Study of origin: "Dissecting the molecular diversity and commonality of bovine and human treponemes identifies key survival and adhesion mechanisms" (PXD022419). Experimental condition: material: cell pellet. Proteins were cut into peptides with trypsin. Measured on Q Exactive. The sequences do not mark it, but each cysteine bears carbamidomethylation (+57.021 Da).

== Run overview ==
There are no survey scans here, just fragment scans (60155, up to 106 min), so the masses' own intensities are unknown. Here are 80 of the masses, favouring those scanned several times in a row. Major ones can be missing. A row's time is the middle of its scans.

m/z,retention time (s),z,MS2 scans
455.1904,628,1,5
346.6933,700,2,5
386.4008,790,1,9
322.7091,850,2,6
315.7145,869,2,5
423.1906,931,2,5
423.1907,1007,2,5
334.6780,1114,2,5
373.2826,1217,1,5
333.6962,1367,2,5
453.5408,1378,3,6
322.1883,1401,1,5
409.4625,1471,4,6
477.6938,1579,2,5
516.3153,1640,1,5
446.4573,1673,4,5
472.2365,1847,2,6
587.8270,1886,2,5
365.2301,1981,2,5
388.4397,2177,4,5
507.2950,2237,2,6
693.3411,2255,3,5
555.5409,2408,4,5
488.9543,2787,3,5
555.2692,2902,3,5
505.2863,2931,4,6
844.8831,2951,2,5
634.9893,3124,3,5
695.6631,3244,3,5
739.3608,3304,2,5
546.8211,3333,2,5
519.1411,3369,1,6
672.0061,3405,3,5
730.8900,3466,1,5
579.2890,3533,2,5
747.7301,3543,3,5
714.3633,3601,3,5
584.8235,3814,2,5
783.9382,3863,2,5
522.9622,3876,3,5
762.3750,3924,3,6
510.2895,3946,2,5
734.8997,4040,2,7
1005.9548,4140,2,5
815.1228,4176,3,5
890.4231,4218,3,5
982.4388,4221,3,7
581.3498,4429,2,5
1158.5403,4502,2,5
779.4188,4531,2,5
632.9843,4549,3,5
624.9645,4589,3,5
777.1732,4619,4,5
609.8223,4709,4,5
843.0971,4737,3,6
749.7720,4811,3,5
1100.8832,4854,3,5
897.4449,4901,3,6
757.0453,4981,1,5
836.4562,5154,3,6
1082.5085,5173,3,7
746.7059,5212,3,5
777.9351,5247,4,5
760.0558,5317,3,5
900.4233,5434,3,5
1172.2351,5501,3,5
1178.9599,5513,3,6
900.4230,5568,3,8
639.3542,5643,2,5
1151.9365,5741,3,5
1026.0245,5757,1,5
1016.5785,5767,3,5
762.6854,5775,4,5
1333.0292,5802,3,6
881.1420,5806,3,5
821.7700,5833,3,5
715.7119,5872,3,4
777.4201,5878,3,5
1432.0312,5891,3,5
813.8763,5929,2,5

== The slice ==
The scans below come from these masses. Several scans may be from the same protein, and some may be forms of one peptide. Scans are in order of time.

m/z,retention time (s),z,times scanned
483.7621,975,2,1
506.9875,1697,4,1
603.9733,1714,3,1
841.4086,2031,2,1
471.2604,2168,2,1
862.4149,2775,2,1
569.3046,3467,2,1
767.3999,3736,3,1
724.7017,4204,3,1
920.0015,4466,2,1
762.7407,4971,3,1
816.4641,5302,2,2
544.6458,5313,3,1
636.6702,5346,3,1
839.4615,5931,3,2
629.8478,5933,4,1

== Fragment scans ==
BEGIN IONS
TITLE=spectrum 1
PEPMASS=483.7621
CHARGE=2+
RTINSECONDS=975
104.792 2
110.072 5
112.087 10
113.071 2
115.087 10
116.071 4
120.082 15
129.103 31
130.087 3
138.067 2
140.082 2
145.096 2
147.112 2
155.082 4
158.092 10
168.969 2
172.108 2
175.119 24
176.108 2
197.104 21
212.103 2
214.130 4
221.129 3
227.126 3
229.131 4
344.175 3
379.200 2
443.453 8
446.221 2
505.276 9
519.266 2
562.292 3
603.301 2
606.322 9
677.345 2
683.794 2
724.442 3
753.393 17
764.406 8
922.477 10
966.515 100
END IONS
First choice: GRFTGTTAR - firm, 99%
Fragment assignments: {"112.087": "immonium R-17", "120.082": "immonium F", "158.092": "y1-17", "175.119": "y1", "197.104": "b2-17", "214.130": "b2", "229.131": "y2-17", "344.175": "b3-17", "505.276": "y5", "519.266": "b5", "606.322": "y6", "753.393": "y7", "966.515": "p"}

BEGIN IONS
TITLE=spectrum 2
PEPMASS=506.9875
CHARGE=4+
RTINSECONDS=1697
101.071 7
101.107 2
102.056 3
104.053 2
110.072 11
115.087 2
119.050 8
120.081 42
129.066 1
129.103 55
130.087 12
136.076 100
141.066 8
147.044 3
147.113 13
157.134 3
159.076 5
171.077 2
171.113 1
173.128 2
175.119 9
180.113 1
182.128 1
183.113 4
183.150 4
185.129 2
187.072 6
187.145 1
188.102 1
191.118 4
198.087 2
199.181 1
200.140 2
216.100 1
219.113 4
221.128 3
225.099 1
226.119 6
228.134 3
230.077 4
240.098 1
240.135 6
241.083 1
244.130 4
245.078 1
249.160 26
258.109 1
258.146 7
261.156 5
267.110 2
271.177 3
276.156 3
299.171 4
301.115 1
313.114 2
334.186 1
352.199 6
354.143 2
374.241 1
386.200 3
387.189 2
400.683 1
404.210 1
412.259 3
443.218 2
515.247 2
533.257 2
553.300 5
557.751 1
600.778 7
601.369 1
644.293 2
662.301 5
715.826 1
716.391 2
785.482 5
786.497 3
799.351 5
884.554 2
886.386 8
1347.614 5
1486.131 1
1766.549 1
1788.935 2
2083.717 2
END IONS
First choice: YLADNTFADKSHEEQEK - firm, 99%
Fragment assignments: {"101.071": "immonium Q", "101.107": "immonium K", "102.056": "immonium E", "110.072": "immonium H", "120.081": "immonium F", "129.103": "y1-18", "130.087": "y1-17", "136.076": "immonium Y", "147.113": "y1", "157.134": "LA-28 internal", "159.076": "AD-28 internal", "185.129": "LA internal", "187.072": "AD internal", "188.102": "NT-28 internal", "191.118": "FA-28 internal", "198.087": "NT-18 internal", "216.100": "NT internal", "219.113": "FA internal", "225.099": "SH internal", "230.077": "DN internal", "240.098": "EQ-18 internal", "244.130": "DK internal", "249.160": "a2", "258.109": "EQ internal", "258.146": "y2-18", "267.110": "HE internal", "276.156": "y2", "301.115": "ADN internal", "354.143": "SHE internal", "386.200": "y3-18", "387.189": "y3-17", "404.210": "y3", "515.247": "y4-18", "533.257": "y4", "600.778": "y10(2+)", "644.293": "y5-18", "662.301": "y5", "715.826": "y12-18(2+)", "799.351": "y6", "886.386": "y7", "1347.614": "y11"}

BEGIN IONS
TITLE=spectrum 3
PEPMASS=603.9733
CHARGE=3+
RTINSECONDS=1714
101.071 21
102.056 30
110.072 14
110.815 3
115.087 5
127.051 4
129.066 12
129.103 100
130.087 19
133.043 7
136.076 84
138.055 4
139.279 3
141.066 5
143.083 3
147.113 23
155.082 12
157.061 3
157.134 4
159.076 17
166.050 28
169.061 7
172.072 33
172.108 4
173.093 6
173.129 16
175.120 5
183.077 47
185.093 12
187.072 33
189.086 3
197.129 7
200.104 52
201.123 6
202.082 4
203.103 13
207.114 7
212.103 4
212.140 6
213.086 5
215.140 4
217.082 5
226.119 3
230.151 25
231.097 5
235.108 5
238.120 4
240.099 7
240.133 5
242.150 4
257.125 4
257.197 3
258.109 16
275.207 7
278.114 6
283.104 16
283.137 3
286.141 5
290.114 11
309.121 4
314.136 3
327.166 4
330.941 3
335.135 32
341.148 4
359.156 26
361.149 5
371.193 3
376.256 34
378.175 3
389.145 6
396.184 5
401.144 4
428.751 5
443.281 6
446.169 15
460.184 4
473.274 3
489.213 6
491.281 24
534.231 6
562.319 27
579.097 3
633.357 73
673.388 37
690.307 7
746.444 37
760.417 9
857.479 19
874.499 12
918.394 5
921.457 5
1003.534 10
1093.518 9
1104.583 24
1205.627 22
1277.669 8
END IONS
First choice: AQGNYATTEQIAADTKK - firm, 99%
Fragment assignments: {"101.071": "immonium Q", "102.056": "immonium E", "115.087": "AA-28 internal", "129.103": "y1-18", "130.087": "y1-17", "136.076": "immonium Y", "143.083": "AA internal", "147.113": "y1", "155.082": "AT-18 internal", "172.072": "GN internal", "172.108": "a2", "173.093": "AT internal", "183.077": "b2-17", "185.093": "TT-18 internal", "189.086": "DT-28 internal", "200.104": "b2", "203.103": "TT internal", "207.114": "YA-28 internal", "212.140": "TK-18 internal", "213.086": "TE-18 internal", "217.082": "DT internal", "230.151": "TK internal", "231.097": "TE internal", "235.108": "YA internal", "240.099": "b3-17", "242.150": "QI internal", "257.125": "b3", "257.197": "y2-18", "258.109": "EQ internal", "275.207": "y2", "278.114": "NY internal", "335.135": "GNY internal", "341.148": "TEQ-18 internal", "359.156": "TEQ internal", "371.193": "EQI internal", "376.256": "y3", "428.751": "y8-18(2+)", "473.274": "y4-18", "491.281": "y4", "534.231": "b5", "562.319": "y5", "633.357": "y6", "746.444": "y7", "857.479": "y8-17", "874.499": "y8", "918.394": "b9-18", "1003.534": "y9", "1104.583": "y10", "1205.627": "y11"}
Looks chimeric with: DAVCSPGGTTIK [z=2] - b2 187.072, b3 286.141, b4 446.169, y7 673.388, y8 760.417

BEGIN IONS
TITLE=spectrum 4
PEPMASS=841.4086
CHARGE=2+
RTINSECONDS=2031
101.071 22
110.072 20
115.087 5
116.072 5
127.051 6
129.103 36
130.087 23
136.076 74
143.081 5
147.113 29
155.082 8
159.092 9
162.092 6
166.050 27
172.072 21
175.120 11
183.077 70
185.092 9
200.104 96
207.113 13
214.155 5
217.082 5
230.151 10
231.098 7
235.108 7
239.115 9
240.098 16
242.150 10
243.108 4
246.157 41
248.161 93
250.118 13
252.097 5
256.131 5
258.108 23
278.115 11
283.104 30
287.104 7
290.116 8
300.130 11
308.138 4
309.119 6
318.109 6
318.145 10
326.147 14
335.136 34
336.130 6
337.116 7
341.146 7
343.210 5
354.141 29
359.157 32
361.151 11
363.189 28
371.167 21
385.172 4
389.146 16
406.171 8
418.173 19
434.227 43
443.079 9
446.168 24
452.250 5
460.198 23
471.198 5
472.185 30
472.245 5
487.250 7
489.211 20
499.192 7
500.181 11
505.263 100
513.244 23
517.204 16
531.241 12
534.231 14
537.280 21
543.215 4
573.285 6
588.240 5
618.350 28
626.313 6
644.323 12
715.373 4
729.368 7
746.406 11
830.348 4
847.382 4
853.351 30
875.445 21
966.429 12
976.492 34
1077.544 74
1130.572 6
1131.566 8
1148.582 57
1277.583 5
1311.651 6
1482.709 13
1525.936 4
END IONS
Relative to scan 3, this peptide measures about 128.10 Da lighter. Recurring here: scan 3's b2, b5 and y1. Shifted by that mass: scan 3's y3 to 248.161 (y2 here), y4 to 363.189 (y3 here), y5 to 434.227 (y4 here), y6 to 505.263 (y5 here), y7 to 618.350 (y6 here).
First choice: AQGNYATTEQIAADTK - firm, 99%
Fragment assignments: {"101.071": "immonium Q", "115.087": "AA-28 internal", "129.103": "y1-18", "130.087": "y1-17", "136.076": "immonium Y", "143.081": "AA internal", "147.113": "y1", "172.072": "GN internal", "183.077": "b2-17", "200.104": "b2", "207.113": "YA-28 internal", "214.155": "QI-28 internal", "217.082": "DT internal", "230.151": "y2-18", "231.098": "TE internal", "235.108": "YA internal", "239.115": "b3-18", "240.098": "b3-17", "242.150": "QI internal", "248.161": "y2", "250.118": "NY-28 internal", "258.108": "EQ internal", "278.115": "NY internal", "300.130": "QGN internal", "335.136": "GNY internal", "341.146": "TEQ-18 internal", "354.141": "b4-17", "359.157": "TEQ internal", "363.189": "y3", "371.167": "b4", "406.171": "GNYA internal", "434.227": "y4", "472.245": "TEQI internal", "487.250": "y5-18", "505.263": "y5", "517.204": "b5-17", "534.231": "b5", "588.240": "b6-17", "618.350": "y6", "746.406": "y7", "875.445": "y8", "976.492": "y9", "1077.544": "y10", "1130.572": "y11-18", "1131.566": "y11-17", "1148.582": "y11", "1311.651": "y12", "1482.709": "y14"}

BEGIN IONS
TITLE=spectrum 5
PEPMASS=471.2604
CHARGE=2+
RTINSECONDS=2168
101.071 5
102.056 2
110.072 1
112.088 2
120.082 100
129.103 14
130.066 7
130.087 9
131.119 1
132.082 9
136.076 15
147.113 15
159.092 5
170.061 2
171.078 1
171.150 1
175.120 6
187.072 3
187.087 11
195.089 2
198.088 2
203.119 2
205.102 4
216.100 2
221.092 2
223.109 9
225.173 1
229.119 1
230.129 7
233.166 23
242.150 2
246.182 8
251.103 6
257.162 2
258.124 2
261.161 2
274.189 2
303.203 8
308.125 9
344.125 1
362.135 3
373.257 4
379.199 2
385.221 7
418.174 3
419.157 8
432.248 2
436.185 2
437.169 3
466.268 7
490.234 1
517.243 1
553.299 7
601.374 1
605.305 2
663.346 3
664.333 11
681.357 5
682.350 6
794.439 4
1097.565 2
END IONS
First choice: FLQSYGVK - firm, 99%
Fragment assignments: {"101.071": "immonium Q", "120.082": "immonium F", "129.103": "y1-18", "130.087": "y1-17", "136.076": "immonium Y", "147.113": "y1", "198.088": "QS-18 internal", "216.100": "QS internal", "221.092": "YG internal", "223.109": "SY-28 internal", "233.166": "a2", "242.150": "LQ internal", "246.182": "y2", "251.103": "SY internal", "261.161": "b2", "303.203": "y3", "308.125": "SYG internal", "436.185": "QSYG internal", "466.268": "y4", "553.299": "y5", "663.346": "y6-18", "664.333": "y6-17", "681.357": "y6", "794.439": "y7"}

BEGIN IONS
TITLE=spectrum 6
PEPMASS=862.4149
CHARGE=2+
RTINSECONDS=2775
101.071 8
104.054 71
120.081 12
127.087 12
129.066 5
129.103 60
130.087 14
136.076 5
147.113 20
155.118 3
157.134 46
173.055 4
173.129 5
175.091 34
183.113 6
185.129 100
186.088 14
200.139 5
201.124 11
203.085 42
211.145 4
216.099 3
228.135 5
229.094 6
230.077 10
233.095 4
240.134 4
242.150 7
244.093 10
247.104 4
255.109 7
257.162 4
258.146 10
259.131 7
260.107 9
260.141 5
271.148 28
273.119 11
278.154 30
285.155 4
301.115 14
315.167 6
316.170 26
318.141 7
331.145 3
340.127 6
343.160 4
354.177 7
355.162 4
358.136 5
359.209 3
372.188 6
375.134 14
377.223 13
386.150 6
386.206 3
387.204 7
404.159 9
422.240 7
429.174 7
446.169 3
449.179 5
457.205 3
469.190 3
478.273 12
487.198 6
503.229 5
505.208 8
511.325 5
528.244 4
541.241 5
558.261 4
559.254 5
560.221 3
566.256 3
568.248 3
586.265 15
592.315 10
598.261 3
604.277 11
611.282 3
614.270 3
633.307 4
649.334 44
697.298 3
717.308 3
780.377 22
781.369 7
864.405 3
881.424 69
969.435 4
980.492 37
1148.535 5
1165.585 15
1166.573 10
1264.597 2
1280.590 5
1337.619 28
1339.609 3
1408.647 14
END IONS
First choice: IAMAGDGQVTMGNTVMK - firm, 99%
Fragment assignments: {"101.071": "immonium Q", "104.054": "immonium M", "129.066": "AG internal", "129.103": "y1-18", "130.087": "y1-17", "147.113": "y1", "157.134": "a2", "173.055": "GD internal", "173.129": "VT-28 internal", "175.091": "AM-28 internal", "183.113": "VT-18 internal", "185.129": "b2", "186.088": "GQ internal", "200.139": "QV-28 internal", "201.124": "VT internal", "203.085": "AM internal", "216.099": "NT internal", "228.135": "QV internal", "230.077": "GDG internal", "233.095": "TM internal", "244.093": "AGD internal", "255.109": "GNT-18 internal", "260.107": "MAG internal", "260.141": "y2-18", "273.119": "GNT internal", "278.154": "y2", "285.155": "GQV internal", "301.115": "DGQ internal", "315.167": "NTV internal", "316.170": "b3", "331.145": "AMAG internal", "358.136": "GDGQ internal", "359.209": "y3-18", "372.188": "GNTV internal", "375.134": "MAGD internal", "377.223": "y3", "386.206": "GQVT internal", "387.204": "b4", "404.159": "TMGN internal", "478.273": "y4", "541.241": "b6-18", "559.254": "b6", "592.315": "y5", "598.261": "b7-18", "649.334": "y6", "780.377": "y7", "864.405": "y8-17", "881.424": "y8", "980.492": "y9", "1148.535": "y11-17", "1165.585": "y11", "1280.590": "y12", "1337.619": "y13", "1408.647": "y14"}

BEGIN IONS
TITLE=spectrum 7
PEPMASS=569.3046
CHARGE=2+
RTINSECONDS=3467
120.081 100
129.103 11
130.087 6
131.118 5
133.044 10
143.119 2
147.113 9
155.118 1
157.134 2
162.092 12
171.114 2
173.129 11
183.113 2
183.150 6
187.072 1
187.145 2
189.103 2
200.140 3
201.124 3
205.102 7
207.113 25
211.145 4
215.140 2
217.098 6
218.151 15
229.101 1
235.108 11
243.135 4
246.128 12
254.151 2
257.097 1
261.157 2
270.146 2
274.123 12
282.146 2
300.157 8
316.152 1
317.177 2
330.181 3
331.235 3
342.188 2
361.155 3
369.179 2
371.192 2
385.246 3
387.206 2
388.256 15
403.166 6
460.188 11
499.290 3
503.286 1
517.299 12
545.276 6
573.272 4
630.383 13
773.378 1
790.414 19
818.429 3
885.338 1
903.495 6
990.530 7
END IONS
First choice: FSLCLEGIAK - firm, 99%
Fragment assignments: {"120.081": "immonium F", "129.103": "y1-18", "130.087": "y1-17", "133.044": "immonium C(cam)", "143.119": "GI-28 internal", "147.113": "y1", "171.114": "GI internal", "187.072": "EG internal", "200.140": "y2-18", "201.124": "y2-17", "207.113": "a2", "215.140": "LE-28 internal", "217.098": "b2-18", "218.151": "y2", "235.108": "b2", "243.135": "LE internal", "246.128": "LC-28 internal", "274.123": "LC internal", "282.146": "LEG-18 internal", "300.157": "LEG internal", "330.181": "b3-18", "331.235": "y3", "361.155": "SLC internal", "371.192": "EGIA internal", "387.206": "LCL internal", "388.256": "y4", "403.166": "CLE internal", "460.188": "CLEG internal", "499.290": "y5-18", "517.299": "y5", "630.383": "y6", "790.414": "y7", "903.495": "y8", "990.530": "y9"}

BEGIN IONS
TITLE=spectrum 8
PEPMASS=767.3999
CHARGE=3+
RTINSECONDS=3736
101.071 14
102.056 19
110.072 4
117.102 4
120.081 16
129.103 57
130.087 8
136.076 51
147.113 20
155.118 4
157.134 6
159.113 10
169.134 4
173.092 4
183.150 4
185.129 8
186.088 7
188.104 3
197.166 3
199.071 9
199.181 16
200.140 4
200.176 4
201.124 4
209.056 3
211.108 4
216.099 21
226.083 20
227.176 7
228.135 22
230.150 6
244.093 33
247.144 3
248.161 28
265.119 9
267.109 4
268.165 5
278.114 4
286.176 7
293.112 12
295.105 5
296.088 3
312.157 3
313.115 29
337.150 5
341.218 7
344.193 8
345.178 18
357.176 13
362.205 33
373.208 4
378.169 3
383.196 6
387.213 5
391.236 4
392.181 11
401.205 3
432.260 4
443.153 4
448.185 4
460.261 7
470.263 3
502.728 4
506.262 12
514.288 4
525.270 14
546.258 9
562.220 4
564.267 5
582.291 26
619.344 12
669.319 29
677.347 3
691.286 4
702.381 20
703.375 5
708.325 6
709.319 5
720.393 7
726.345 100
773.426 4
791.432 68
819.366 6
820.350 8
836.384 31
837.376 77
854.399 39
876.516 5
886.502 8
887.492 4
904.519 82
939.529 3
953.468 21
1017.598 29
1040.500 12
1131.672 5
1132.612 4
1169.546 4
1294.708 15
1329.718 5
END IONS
First choice: KVYDLTALLNESVQGSGYNTK - firm, 99%
Fragment assignments: {"101.071": "immonium Q", "102.056": "immonium E", "129.103": "y1-18", "130.087": "y1-17", "136.076": "immonium Y", "147.113": "y1", "157.134": "AL-28 internal", "173.092": "y3-17(2+)", "185.129": "AL internal", "186.088": "QG internal", "188.104": "NT-28 internal", "199.181": "LL-28 internal", "200.140": "LN-28 internal", "200.176": "a2", "216.099": "NT internal", "226.083": "NE-18 internal", "227.176": "LL internal", "228.135": "LN internal", "230.150": "y2-18", "244.093": "NE internal", "248.161": "y2", "268.165": "LTA-18 internal", "278.114": "YN internal", "286.176": "LTA internal", "341.218": "LLN internal", "344.193": "y3-18", "345.178": "y3-17", "357.176": "LNE internal", "362.205": "y3", "378.169": "VYD internal", "387.213": "b7-18(2+)", "391.236": "b3", "392.181": "YDL internal", "401.205": "DLTA internal", "470.263": "LLNE internal", "506.262": "b4", "525.270": "y4", "582.291": "y5", "619.344": "b5", "669.319": "y6", "702.381": "b6-18", "703.375": "b6-17", "708.325": "y7-18", "709.319": "y7-17", "720.393": "b6", "726.345": "y7", "773.426": "b7-18", "791.432": "b7", "836.384": "y8-18", "837.376": "y8-17", "854.399": "y8", "876.516": "a8", "886.502": "b8-18", "887.492": "b8-17", "904.519": "b8", "953.468": "y9", "1017.598": "b9", "1040.500": "y10", "1169.546": "y11", "1329.718": "b12-18"}

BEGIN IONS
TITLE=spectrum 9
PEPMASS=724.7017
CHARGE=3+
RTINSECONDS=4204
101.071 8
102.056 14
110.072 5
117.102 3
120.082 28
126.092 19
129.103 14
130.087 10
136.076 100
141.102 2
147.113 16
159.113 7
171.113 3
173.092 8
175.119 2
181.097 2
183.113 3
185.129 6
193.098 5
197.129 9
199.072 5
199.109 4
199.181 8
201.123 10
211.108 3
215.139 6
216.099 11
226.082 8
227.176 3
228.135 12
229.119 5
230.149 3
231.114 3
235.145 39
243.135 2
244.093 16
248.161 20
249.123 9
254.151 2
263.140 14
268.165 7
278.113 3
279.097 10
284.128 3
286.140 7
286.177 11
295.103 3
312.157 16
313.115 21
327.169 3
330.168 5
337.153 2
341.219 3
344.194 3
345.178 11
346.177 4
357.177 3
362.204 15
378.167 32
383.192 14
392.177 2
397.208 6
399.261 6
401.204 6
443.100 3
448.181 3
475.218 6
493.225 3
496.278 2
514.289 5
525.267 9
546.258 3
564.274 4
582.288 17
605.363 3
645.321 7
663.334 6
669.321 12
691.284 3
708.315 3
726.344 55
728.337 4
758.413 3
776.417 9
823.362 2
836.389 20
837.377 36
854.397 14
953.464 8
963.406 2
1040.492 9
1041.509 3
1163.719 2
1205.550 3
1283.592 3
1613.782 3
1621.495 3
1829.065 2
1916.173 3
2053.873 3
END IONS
Compared with scan 8, this peptide measures about 128.09 Da lighter. The peaks in common include that scan's y3, y4, y5, y6, y7, y8, y9 and y10. Shifted by that mass: that scan's b3 to 263.140 (b2 here), b4 to 378.167 (b3 here), b7 to 663.334 (b6 here), b8 to 776.417 (b7 here).
First choice: VYDLTALLNESVQGSGYNTK - firm, 99%
Fragment assignments: {"101.071": "immonium Q", "102.056": "immonium E", "129.103": "y1-18", "130.087": "y1-17", "136.076": "immonium Y", "147.113": "y1", "173.092": "y3-17(2+)", "185.129": "AL internal", "197.129": "LT-18 internal", "199.181": "LL-28 internal", "201.123": "DL-28 internal", "215.139": "LT internal", "216.099": "NT internal", "226.082": "NE-18 internal", "227.176": "LL internal", "228.135": "LN internal", "229.119": "DL internal", "230.149": "y2-18", "235.145": "a2", "244.093": "NE internal", "248.161": "y2", "263.140": "b2", "268.165": "LTA-18 internal", "278.113": "YN internal", "279.097": "YD internal", "286.177": "LTA internal", "312.157": "DLT-18 internal", "330.168": "DLT internal", "341.219": "LLN internal", "344.194": "y3-18", "345.178": "y3-17", "357.177": "LNE internal", "362.204": "y3", "378.167": "b3", "399.261": "LTAL internal", "401.204": "DLTA internal", "525.267": "y4", "564.274": "y5-18", "582.288": "y5", "645.321": "b6-18", "663.334": "b6", "669.321": "y6", "726.344": "y7", "758.413": "b7-18", "776.417": "b7", "836.389": "y8-18", "837.377": "y8-17", "854.397": "y8", "953.464": "y9", "1040.492": "y10", "1283.592": "y12"}

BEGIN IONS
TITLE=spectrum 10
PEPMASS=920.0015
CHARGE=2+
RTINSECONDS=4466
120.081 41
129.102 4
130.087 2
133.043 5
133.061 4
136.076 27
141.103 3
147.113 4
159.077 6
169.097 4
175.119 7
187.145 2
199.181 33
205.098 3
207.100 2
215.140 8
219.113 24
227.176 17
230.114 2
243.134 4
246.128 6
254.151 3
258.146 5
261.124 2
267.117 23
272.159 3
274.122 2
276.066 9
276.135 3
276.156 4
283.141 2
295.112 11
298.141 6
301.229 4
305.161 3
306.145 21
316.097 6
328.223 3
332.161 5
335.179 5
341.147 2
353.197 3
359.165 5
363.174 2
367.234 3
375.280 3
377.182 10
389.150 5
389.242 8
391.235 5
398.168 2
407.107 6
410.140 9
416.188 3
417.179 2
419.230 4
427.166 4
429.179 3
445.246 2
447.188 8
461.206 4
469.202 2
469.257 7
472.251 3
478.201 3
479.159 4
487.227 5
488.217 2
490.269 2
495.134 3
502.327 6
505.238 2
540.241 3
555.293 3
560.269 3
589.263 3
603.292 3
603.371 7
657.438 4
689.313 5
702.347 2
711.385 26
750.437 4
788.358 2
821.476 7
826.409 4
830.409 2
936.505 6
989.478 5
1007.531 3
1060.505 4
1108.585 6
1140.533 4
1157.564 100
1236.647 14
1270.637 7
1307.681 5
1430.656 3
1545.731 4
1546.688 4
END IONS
First choice: IITGFAGATADAFTLLEK - firm, 98%
Fragment assignments: {"120.081": "immonium F", "129.102": "y1-18", "130.087": "y1-17", "147.113": "y1", "199.181": "a2", "227.176": "b2", "230.114": "GAT internal", "254.151": "ITG-18 internal", "258.146": "y2-18", "272.159": "ITG internal", "276.135": "GFA internal", "276.156": "y2", "306.145": "TGF internal", "328.223": "b3", "367.234": "b4-18", "377.182": "TGFA internal", "389.242": "y3", "419.230": "ITGF internal", "502.327": "y4", "603.371": "y5", "750.437": "y6", "821.476": "y7", "936.505": "y8", "1007.531": "y9", "1108.585": "y10", "1236.647": "b13", "1307.681": "y13"}
Looks chimeric with: YMDCLPAYDLEFFR [z=2] - y1 175.119, b2 295.112, b3 410.140, y3 469.257, y5 711.385, y6 826.409, y7 989.478, y8 1060.505, y9 1157.564

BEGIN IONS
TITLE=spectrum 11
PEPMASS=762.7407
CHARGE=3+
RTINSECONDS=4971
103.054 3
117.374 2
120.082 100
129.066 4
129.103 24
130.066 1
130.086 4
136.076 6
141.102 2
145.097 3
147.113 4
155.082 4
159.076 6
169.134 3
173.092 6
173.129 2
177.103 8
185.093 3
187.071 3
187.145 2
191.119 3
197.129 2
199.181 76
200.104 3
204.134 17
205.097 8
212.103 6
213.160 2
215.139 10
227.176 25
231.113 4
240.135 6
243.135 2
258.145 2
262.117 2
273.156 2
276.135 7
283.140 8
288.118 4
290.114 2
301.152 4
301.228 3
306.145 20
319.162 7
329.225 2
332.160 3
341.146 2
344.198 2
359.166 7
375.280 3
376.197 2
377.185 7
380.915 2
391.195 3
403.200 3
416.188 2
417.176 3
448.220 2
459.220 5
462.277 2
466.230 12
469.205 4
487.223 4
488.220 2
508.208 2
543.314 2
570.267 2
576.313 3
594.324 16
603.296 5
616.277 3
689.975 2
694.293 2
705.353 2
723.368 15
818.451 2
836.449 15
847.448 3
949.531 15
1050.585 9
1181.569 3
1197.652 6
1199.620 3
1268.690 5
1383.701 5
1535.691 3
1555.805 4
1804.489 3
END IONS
Compared with scan 10, the neutral mass is about 447.21 Da heavier. The peaks in common include that scan's b2 and y1. Moved by the same mass: scan 10's y2 to 723.368 (y6 here), y3 to 836.449 (y7 here), y4 to 949.531 (y8 here), y5 to 1050.585 (y9 here), y6 to 1197.652 (y10 here).
First choice: IITGFAGATADAFTLLEKFDGK - firm, 99%
Fragment assignments: {"120.082": "immonium F", "129.066": "AG internal", "129.103": "y1-18", "130.086": "y1-17", "145.097": "AT-28 internal", "147.113": "y1", "155.082": "AT-18 internal", "159.076": "TG internal", "173.092": "AT internal", "177.103": "GF-28 internal", "187.071": "AD internal", "187.145": "IT-28 internal", "197.129": "IT-18 internal", "199.181": "a2", "200.104": "AGA internal", "204.134": "y2", "205.097": "GF internal", "215.139": "IT internal", "227.176": "b2", "240.135": "EK-18 internal", "243.135": "LE internal", "258.145": "EK internal", "276.135": "GFA internal", "288.118": "TAD internal", "301.152": "y3-18", "306.145": "TGF internal", "319.162": "y3", "377.185": "TGFA internal", "391.195": "KFD internal", "448.220": "y4-18", "466.230": "y4", "576.313": "y5-18", "594.324": "y5", "705.353": "y6-18", "723.368": "y6", "836.449": "y7", "949.531": "y8", "1050.585": "y9", "1197.652": "y10", "1268.690": "y11", "1555.805": "y14"}

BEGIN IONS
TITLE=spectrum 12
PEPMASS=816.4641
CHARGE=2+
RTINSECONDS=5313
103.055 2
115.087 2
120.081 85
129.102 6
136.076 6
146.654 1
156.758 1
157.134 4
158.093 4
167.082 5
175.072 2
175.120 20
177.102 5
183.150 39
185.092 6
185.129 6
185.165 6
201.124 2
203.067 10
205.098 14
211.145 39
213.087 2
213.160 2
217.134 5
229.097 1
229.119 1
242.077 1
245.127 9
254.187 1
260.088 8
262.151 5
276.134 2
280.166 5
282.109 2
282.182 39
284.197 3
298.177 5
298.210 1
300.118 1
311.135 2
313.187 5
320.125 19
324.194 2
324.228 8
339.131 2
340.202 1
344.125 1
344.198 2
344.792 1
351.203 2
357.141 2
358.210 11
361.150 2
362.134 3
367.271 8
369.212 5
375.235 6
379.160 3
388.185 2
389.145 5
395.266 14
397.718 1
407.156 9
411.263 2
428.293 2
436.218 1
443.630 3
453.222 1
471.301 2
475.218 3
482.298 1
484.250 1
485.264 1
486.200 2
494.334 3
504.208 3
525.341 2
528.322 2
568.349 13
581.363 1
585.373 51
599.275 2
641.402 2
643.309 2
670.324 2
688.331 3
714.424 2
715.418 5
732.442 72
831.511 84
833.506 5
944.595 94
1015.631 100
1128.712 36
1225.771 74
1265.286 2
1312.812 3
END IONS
First choice: FGDSPLALVFPILSR - firm, 99%
Fragment assignments: {"120.081": "immonium F", "157.134": "LA-28 internal", "158.093": "y1-17", "167.082": "SP-18 internal", "175.072": "DS-28 internal", "175.120": "y1", "177.102": "a2", "183.150": "PL-28 internal", "185.092": "SP internal", "185.129": "LA internal", "185.165": "LV-28 internal", "201.124": "LS internal", "203.067": "DS internal", "205.098": "b2", "211.145": "PL internal", "213.160": "LV internal", "242.077": "GDS-18 internal", "245.127": "y2-17", "260.088": "GDS internal", "262.151": "y2", "280.166": "SPL-18 internal", "282.109": "DSP-18 internal", "282.182": "PLA internal", "284.197": "ALV internal", "298.177": "SPL internal", "300.118": "DSP internal", "320.125": "b3", "324.228": "PIL internal", "344.198": "VFP internal", "357.141": "GDSP internal", "358.210": "y3-17", "369.212": "SPLA internal", "375.235": "y3", "379.160": "a4", "389.145": "b4-18", "395.266": "PLAL internal", "407.156": "b4", "411.263": "PILS internal", "471.301": "FPIL internal", "486.200": "b5-18", "494.334": "PLALV internal", "504.208": "b5", "568.349": "y5-17", "585.373": "y5", "641.402": "PLALVF internal", "670.324": "b7-18", "688.331": "b7", "714.424": "y13(2+)", "715.418": "y6-17", "732.442": "y6", "831.511": "y7", "944.595": "y8", "1015.631": "y9", "1128.712": "y10", "1225.771": "y11", "1312.812": "y12"}

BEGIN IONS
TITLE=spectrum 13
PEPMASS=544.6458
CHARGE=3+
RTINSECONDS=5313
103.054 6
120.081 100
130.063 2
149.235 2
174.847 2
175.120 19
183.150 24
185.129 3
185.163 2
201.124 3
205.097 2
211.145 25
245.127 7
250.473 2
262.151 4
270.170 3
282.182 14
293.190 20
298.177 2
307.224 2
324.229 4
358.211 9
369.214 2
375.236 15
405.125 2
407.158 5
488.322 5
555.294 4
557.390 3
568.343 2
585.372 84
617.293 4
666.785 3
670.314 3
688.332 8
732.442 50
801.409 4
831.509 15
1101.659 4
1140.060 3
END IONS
Same neutral mass as scan 12, in a different charge state and at about the same time. Recurring here: that scan's b4, b7, y1, y2, y3, y5, y6 and y7.
First choice: FGDSPLALVFPILSR - firm, 99%
Fragment assignments: {"120.081": "immonium F", "175.120": "y1", "183.150": "PL-28 internal", "185.129": "LA internal", "201.124": "LS internal", "205.097": "b2", "211.145": "PL internal", "245.127": "y2-17", "262.151": "y2", "282.182": "PLA internal", "293.190": "y5(2+)", "298.177": "SPL internal", "324.229": "PIL internal", "358.211": "y3-17", "369.214": "SPLA internal", "375.236": "y3", "407.158": "b4", "488.322": "y4", "568.343": "y5-17", "585.372": "y5", "617.293": "b6", "670.314": "b7-18", "688.332": "b7", "732.442": "y6", "801.409": "b8", "831.509": "y7"}

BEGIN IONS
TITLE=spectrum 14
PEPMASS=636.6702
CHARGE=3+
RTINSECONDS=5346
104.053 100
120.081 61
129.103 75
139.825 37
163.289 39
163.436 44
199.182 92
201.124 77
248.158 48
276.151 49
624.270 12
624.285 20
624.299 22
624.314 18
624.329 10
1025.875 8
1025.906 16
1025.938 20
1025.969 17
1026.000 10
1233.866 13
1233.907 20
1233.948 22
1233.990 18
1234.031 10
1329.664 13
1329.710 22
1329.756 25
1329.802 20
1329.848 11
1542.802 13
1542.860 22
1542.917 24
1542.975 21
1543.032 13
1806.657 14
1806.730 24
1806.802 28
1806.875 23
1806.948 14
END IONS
First choice: unassigned

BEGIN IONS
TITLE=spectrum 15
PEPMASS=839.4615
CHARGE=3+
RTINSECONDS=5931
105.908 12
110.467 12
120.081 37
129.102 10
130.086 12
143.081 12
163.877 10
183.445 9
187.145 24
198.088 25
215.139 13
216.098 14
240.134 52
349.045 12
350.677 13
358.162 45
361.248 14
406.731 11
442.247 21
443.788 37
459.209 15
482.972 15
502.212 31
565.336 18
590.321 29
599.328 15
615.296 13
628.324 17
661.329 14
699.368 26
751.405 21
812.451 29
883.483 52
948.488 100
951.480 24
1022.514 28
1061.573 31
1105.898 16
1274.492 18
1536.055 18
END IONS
First choice: KGDDIVAIAVNTLLAAAEGEGFTIK - good, 90%
Fragment assignments: {"120.081": "immonium F", "129.102": "y1-18", "130.086": "y1-17", "361.248": "y3", "406.731": "b8(2+)", "442.247": "b9(2+)", "565.336": "y5", "590.321": "b12-18(2+)", "599.328": "b12(2+)", "628.324": "b6", "699.368": "b7", "751.405": "y7", "812.451": "b8", "883.483": "b9", "951.480": "y9", "1022.514": "y10"}

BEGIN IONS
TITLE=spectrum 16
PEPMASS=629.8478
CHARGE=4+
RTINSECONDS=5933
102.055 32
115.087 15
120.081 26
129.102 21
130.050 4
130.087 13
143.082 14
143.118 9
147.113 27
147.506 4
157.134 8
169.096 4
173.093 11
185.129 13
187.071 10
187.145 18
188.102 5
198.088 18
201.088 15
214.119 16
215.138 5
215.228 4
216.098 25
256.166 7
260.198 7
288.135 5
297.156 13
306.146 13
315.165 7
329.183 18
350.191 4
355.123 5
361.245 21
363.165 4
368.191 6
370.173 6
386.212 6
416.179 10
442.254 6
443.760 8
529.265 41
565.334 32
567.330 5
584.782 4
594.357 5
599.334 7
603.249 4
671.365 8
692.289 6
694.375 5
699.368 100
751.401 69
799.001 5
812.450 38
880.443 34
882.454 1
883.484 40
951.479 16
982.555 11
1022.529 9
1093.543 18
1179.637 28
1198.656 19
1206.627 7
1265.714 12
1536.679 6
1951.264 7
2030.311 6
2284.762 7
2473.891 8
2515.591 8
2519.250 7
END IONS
The same neutral mass as scan 15, in a different charge state and at about the same time. Shared peaks include that scan's b9, b9(2+), b12(2+), y3, y5, y7, y9 and y10.
First choice: KGDDIVAIAVNTLLAAAEGEGFTIK - firm, 99%
Fragment assignments: {"102.055": "immonium E", "115.087": "AA-28 internal", "120.081": "immonium F", "129.102": "y1-18", "130.087": "y1-17", "143.082": "AA internal", "147.113": "y1", "157.134": "AI-28 internal", "169.096": "b2-17", "173.093": "AE-28 internal", "185.129": "AI internal", "187.071": "EG internal", "187.145": "TL-28 internal", "188.102": "NT-28 internal", "198.088": "NT-18 internal", "201.088": "AE internal", "214.119": "VN internal", "215.138": "TL internal", "216.098": "NT internal", "256.166": "AIA internal", "260.198": "y2", "288.135": "GFT-18 internal", "297.156": "VNT-18 internal", "306.146": "GFT internal", "315.165": "VNT internal", "329.183": "NTL internal", "350.191": "b7(2+)", "361.245": "y3", "416.179": "b4", "442.254": "b9(2+)", "529.265": "b5", "565.334": "y5", "599.334": "b12(2+)", "694.375": "y6", "699.368": "b7", "751.401": "y7", "812.450": "b8", "880.443": "y8", "883.484": "b9", "951.479": "y9", "982.555": "b10", "1022.529": "y10", "1093.543": "y11", "1179.637": "b12-18", "1206.627": "y12"}

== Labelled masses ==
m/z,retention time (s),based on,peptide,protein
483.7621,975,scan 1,GRFTGTTAR,F420-0--gamma-glutamyl ligase (A0A0B7GWU1)
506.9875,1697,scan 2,YLADNTFADKSHEEQEK,F420-0--gamma-glutamyl ligase (A0A0B7GWU1)
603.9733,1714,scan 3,AQGNYATTEQIAADTKK,F420-0--gamma-glutamyl ligase (A0A0B7GWU1)
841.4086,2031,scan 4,AQGNYATTEQIAADTK,F420-0--gamma-glutamyl ligase (A0A0B7GWU1)
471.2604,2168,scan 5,FLQSYGVK,F420-0--gamma-glutamyl ligase (A0A0B7GWU1)
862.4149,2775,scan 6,IAMAGDGQVTMGNTVMK,hslV
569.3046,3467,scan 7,FSLCLEGIAK,F420-0--gamma-glutamyl ligase (A0A0B7GWU1)
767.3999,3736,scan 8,KVYDLTALLNESVQGSGYNTK,F420-0--gamma-glutamyl ligase (A0A0B7GWU1)
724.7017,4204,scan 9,VYDLTALLNESVQGSGYNTK,F420-0--gamma-glutamyl ligase (A0A0B7GWU1)
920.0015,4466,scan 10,IITGFAGATADAFTLLEK,hslV
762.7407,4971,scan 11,IITGFAGATADAFTLLEKFDGK,hslV
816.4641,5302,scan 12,FGDSPLALVFPILSR,F420-0--gamma-glutamyl ligase (A0A0B7GWU1)
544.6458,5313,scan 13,FGDSPLALVFPILSR,F420-0--gamma-glutamyl ligase (A0A0B7GWU1)
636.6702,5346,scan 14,not assigned,-
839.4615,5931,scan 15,KGDDIVAIAVNTLLAAAEGEGFTIK,F420-0--gamma-glutamyl ligase (A0A0B7GWU1)
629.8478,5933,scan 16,KGDDIVAIAVNTLLAAAEGEGFTIK,F420-0--gamma-glutamyl ligase (A0A0B7GWU1)

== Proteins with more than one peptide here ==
- Scans 1, 2, 3, 4, 5, 7, 8, 9, 12, 13, 15 and 16: 10 peptides of F420-0--gamma-glutamyl ligase (FUT82_04200, A0A0B7GWU1, Treponema phagedenis). These scans cover residues 2-10, 19-43, 58-74, 76-90, 93-102, 208-236 and 320-336 of its 397 residues.
- Scans 6, 10 and 11: 3 peptides of ATP-dependent protease subunit HslV (hslV, A0A0B7GQE6, Treponema phagedenis). These scans cover residues 21-37 and 51-72 of its 180 residues.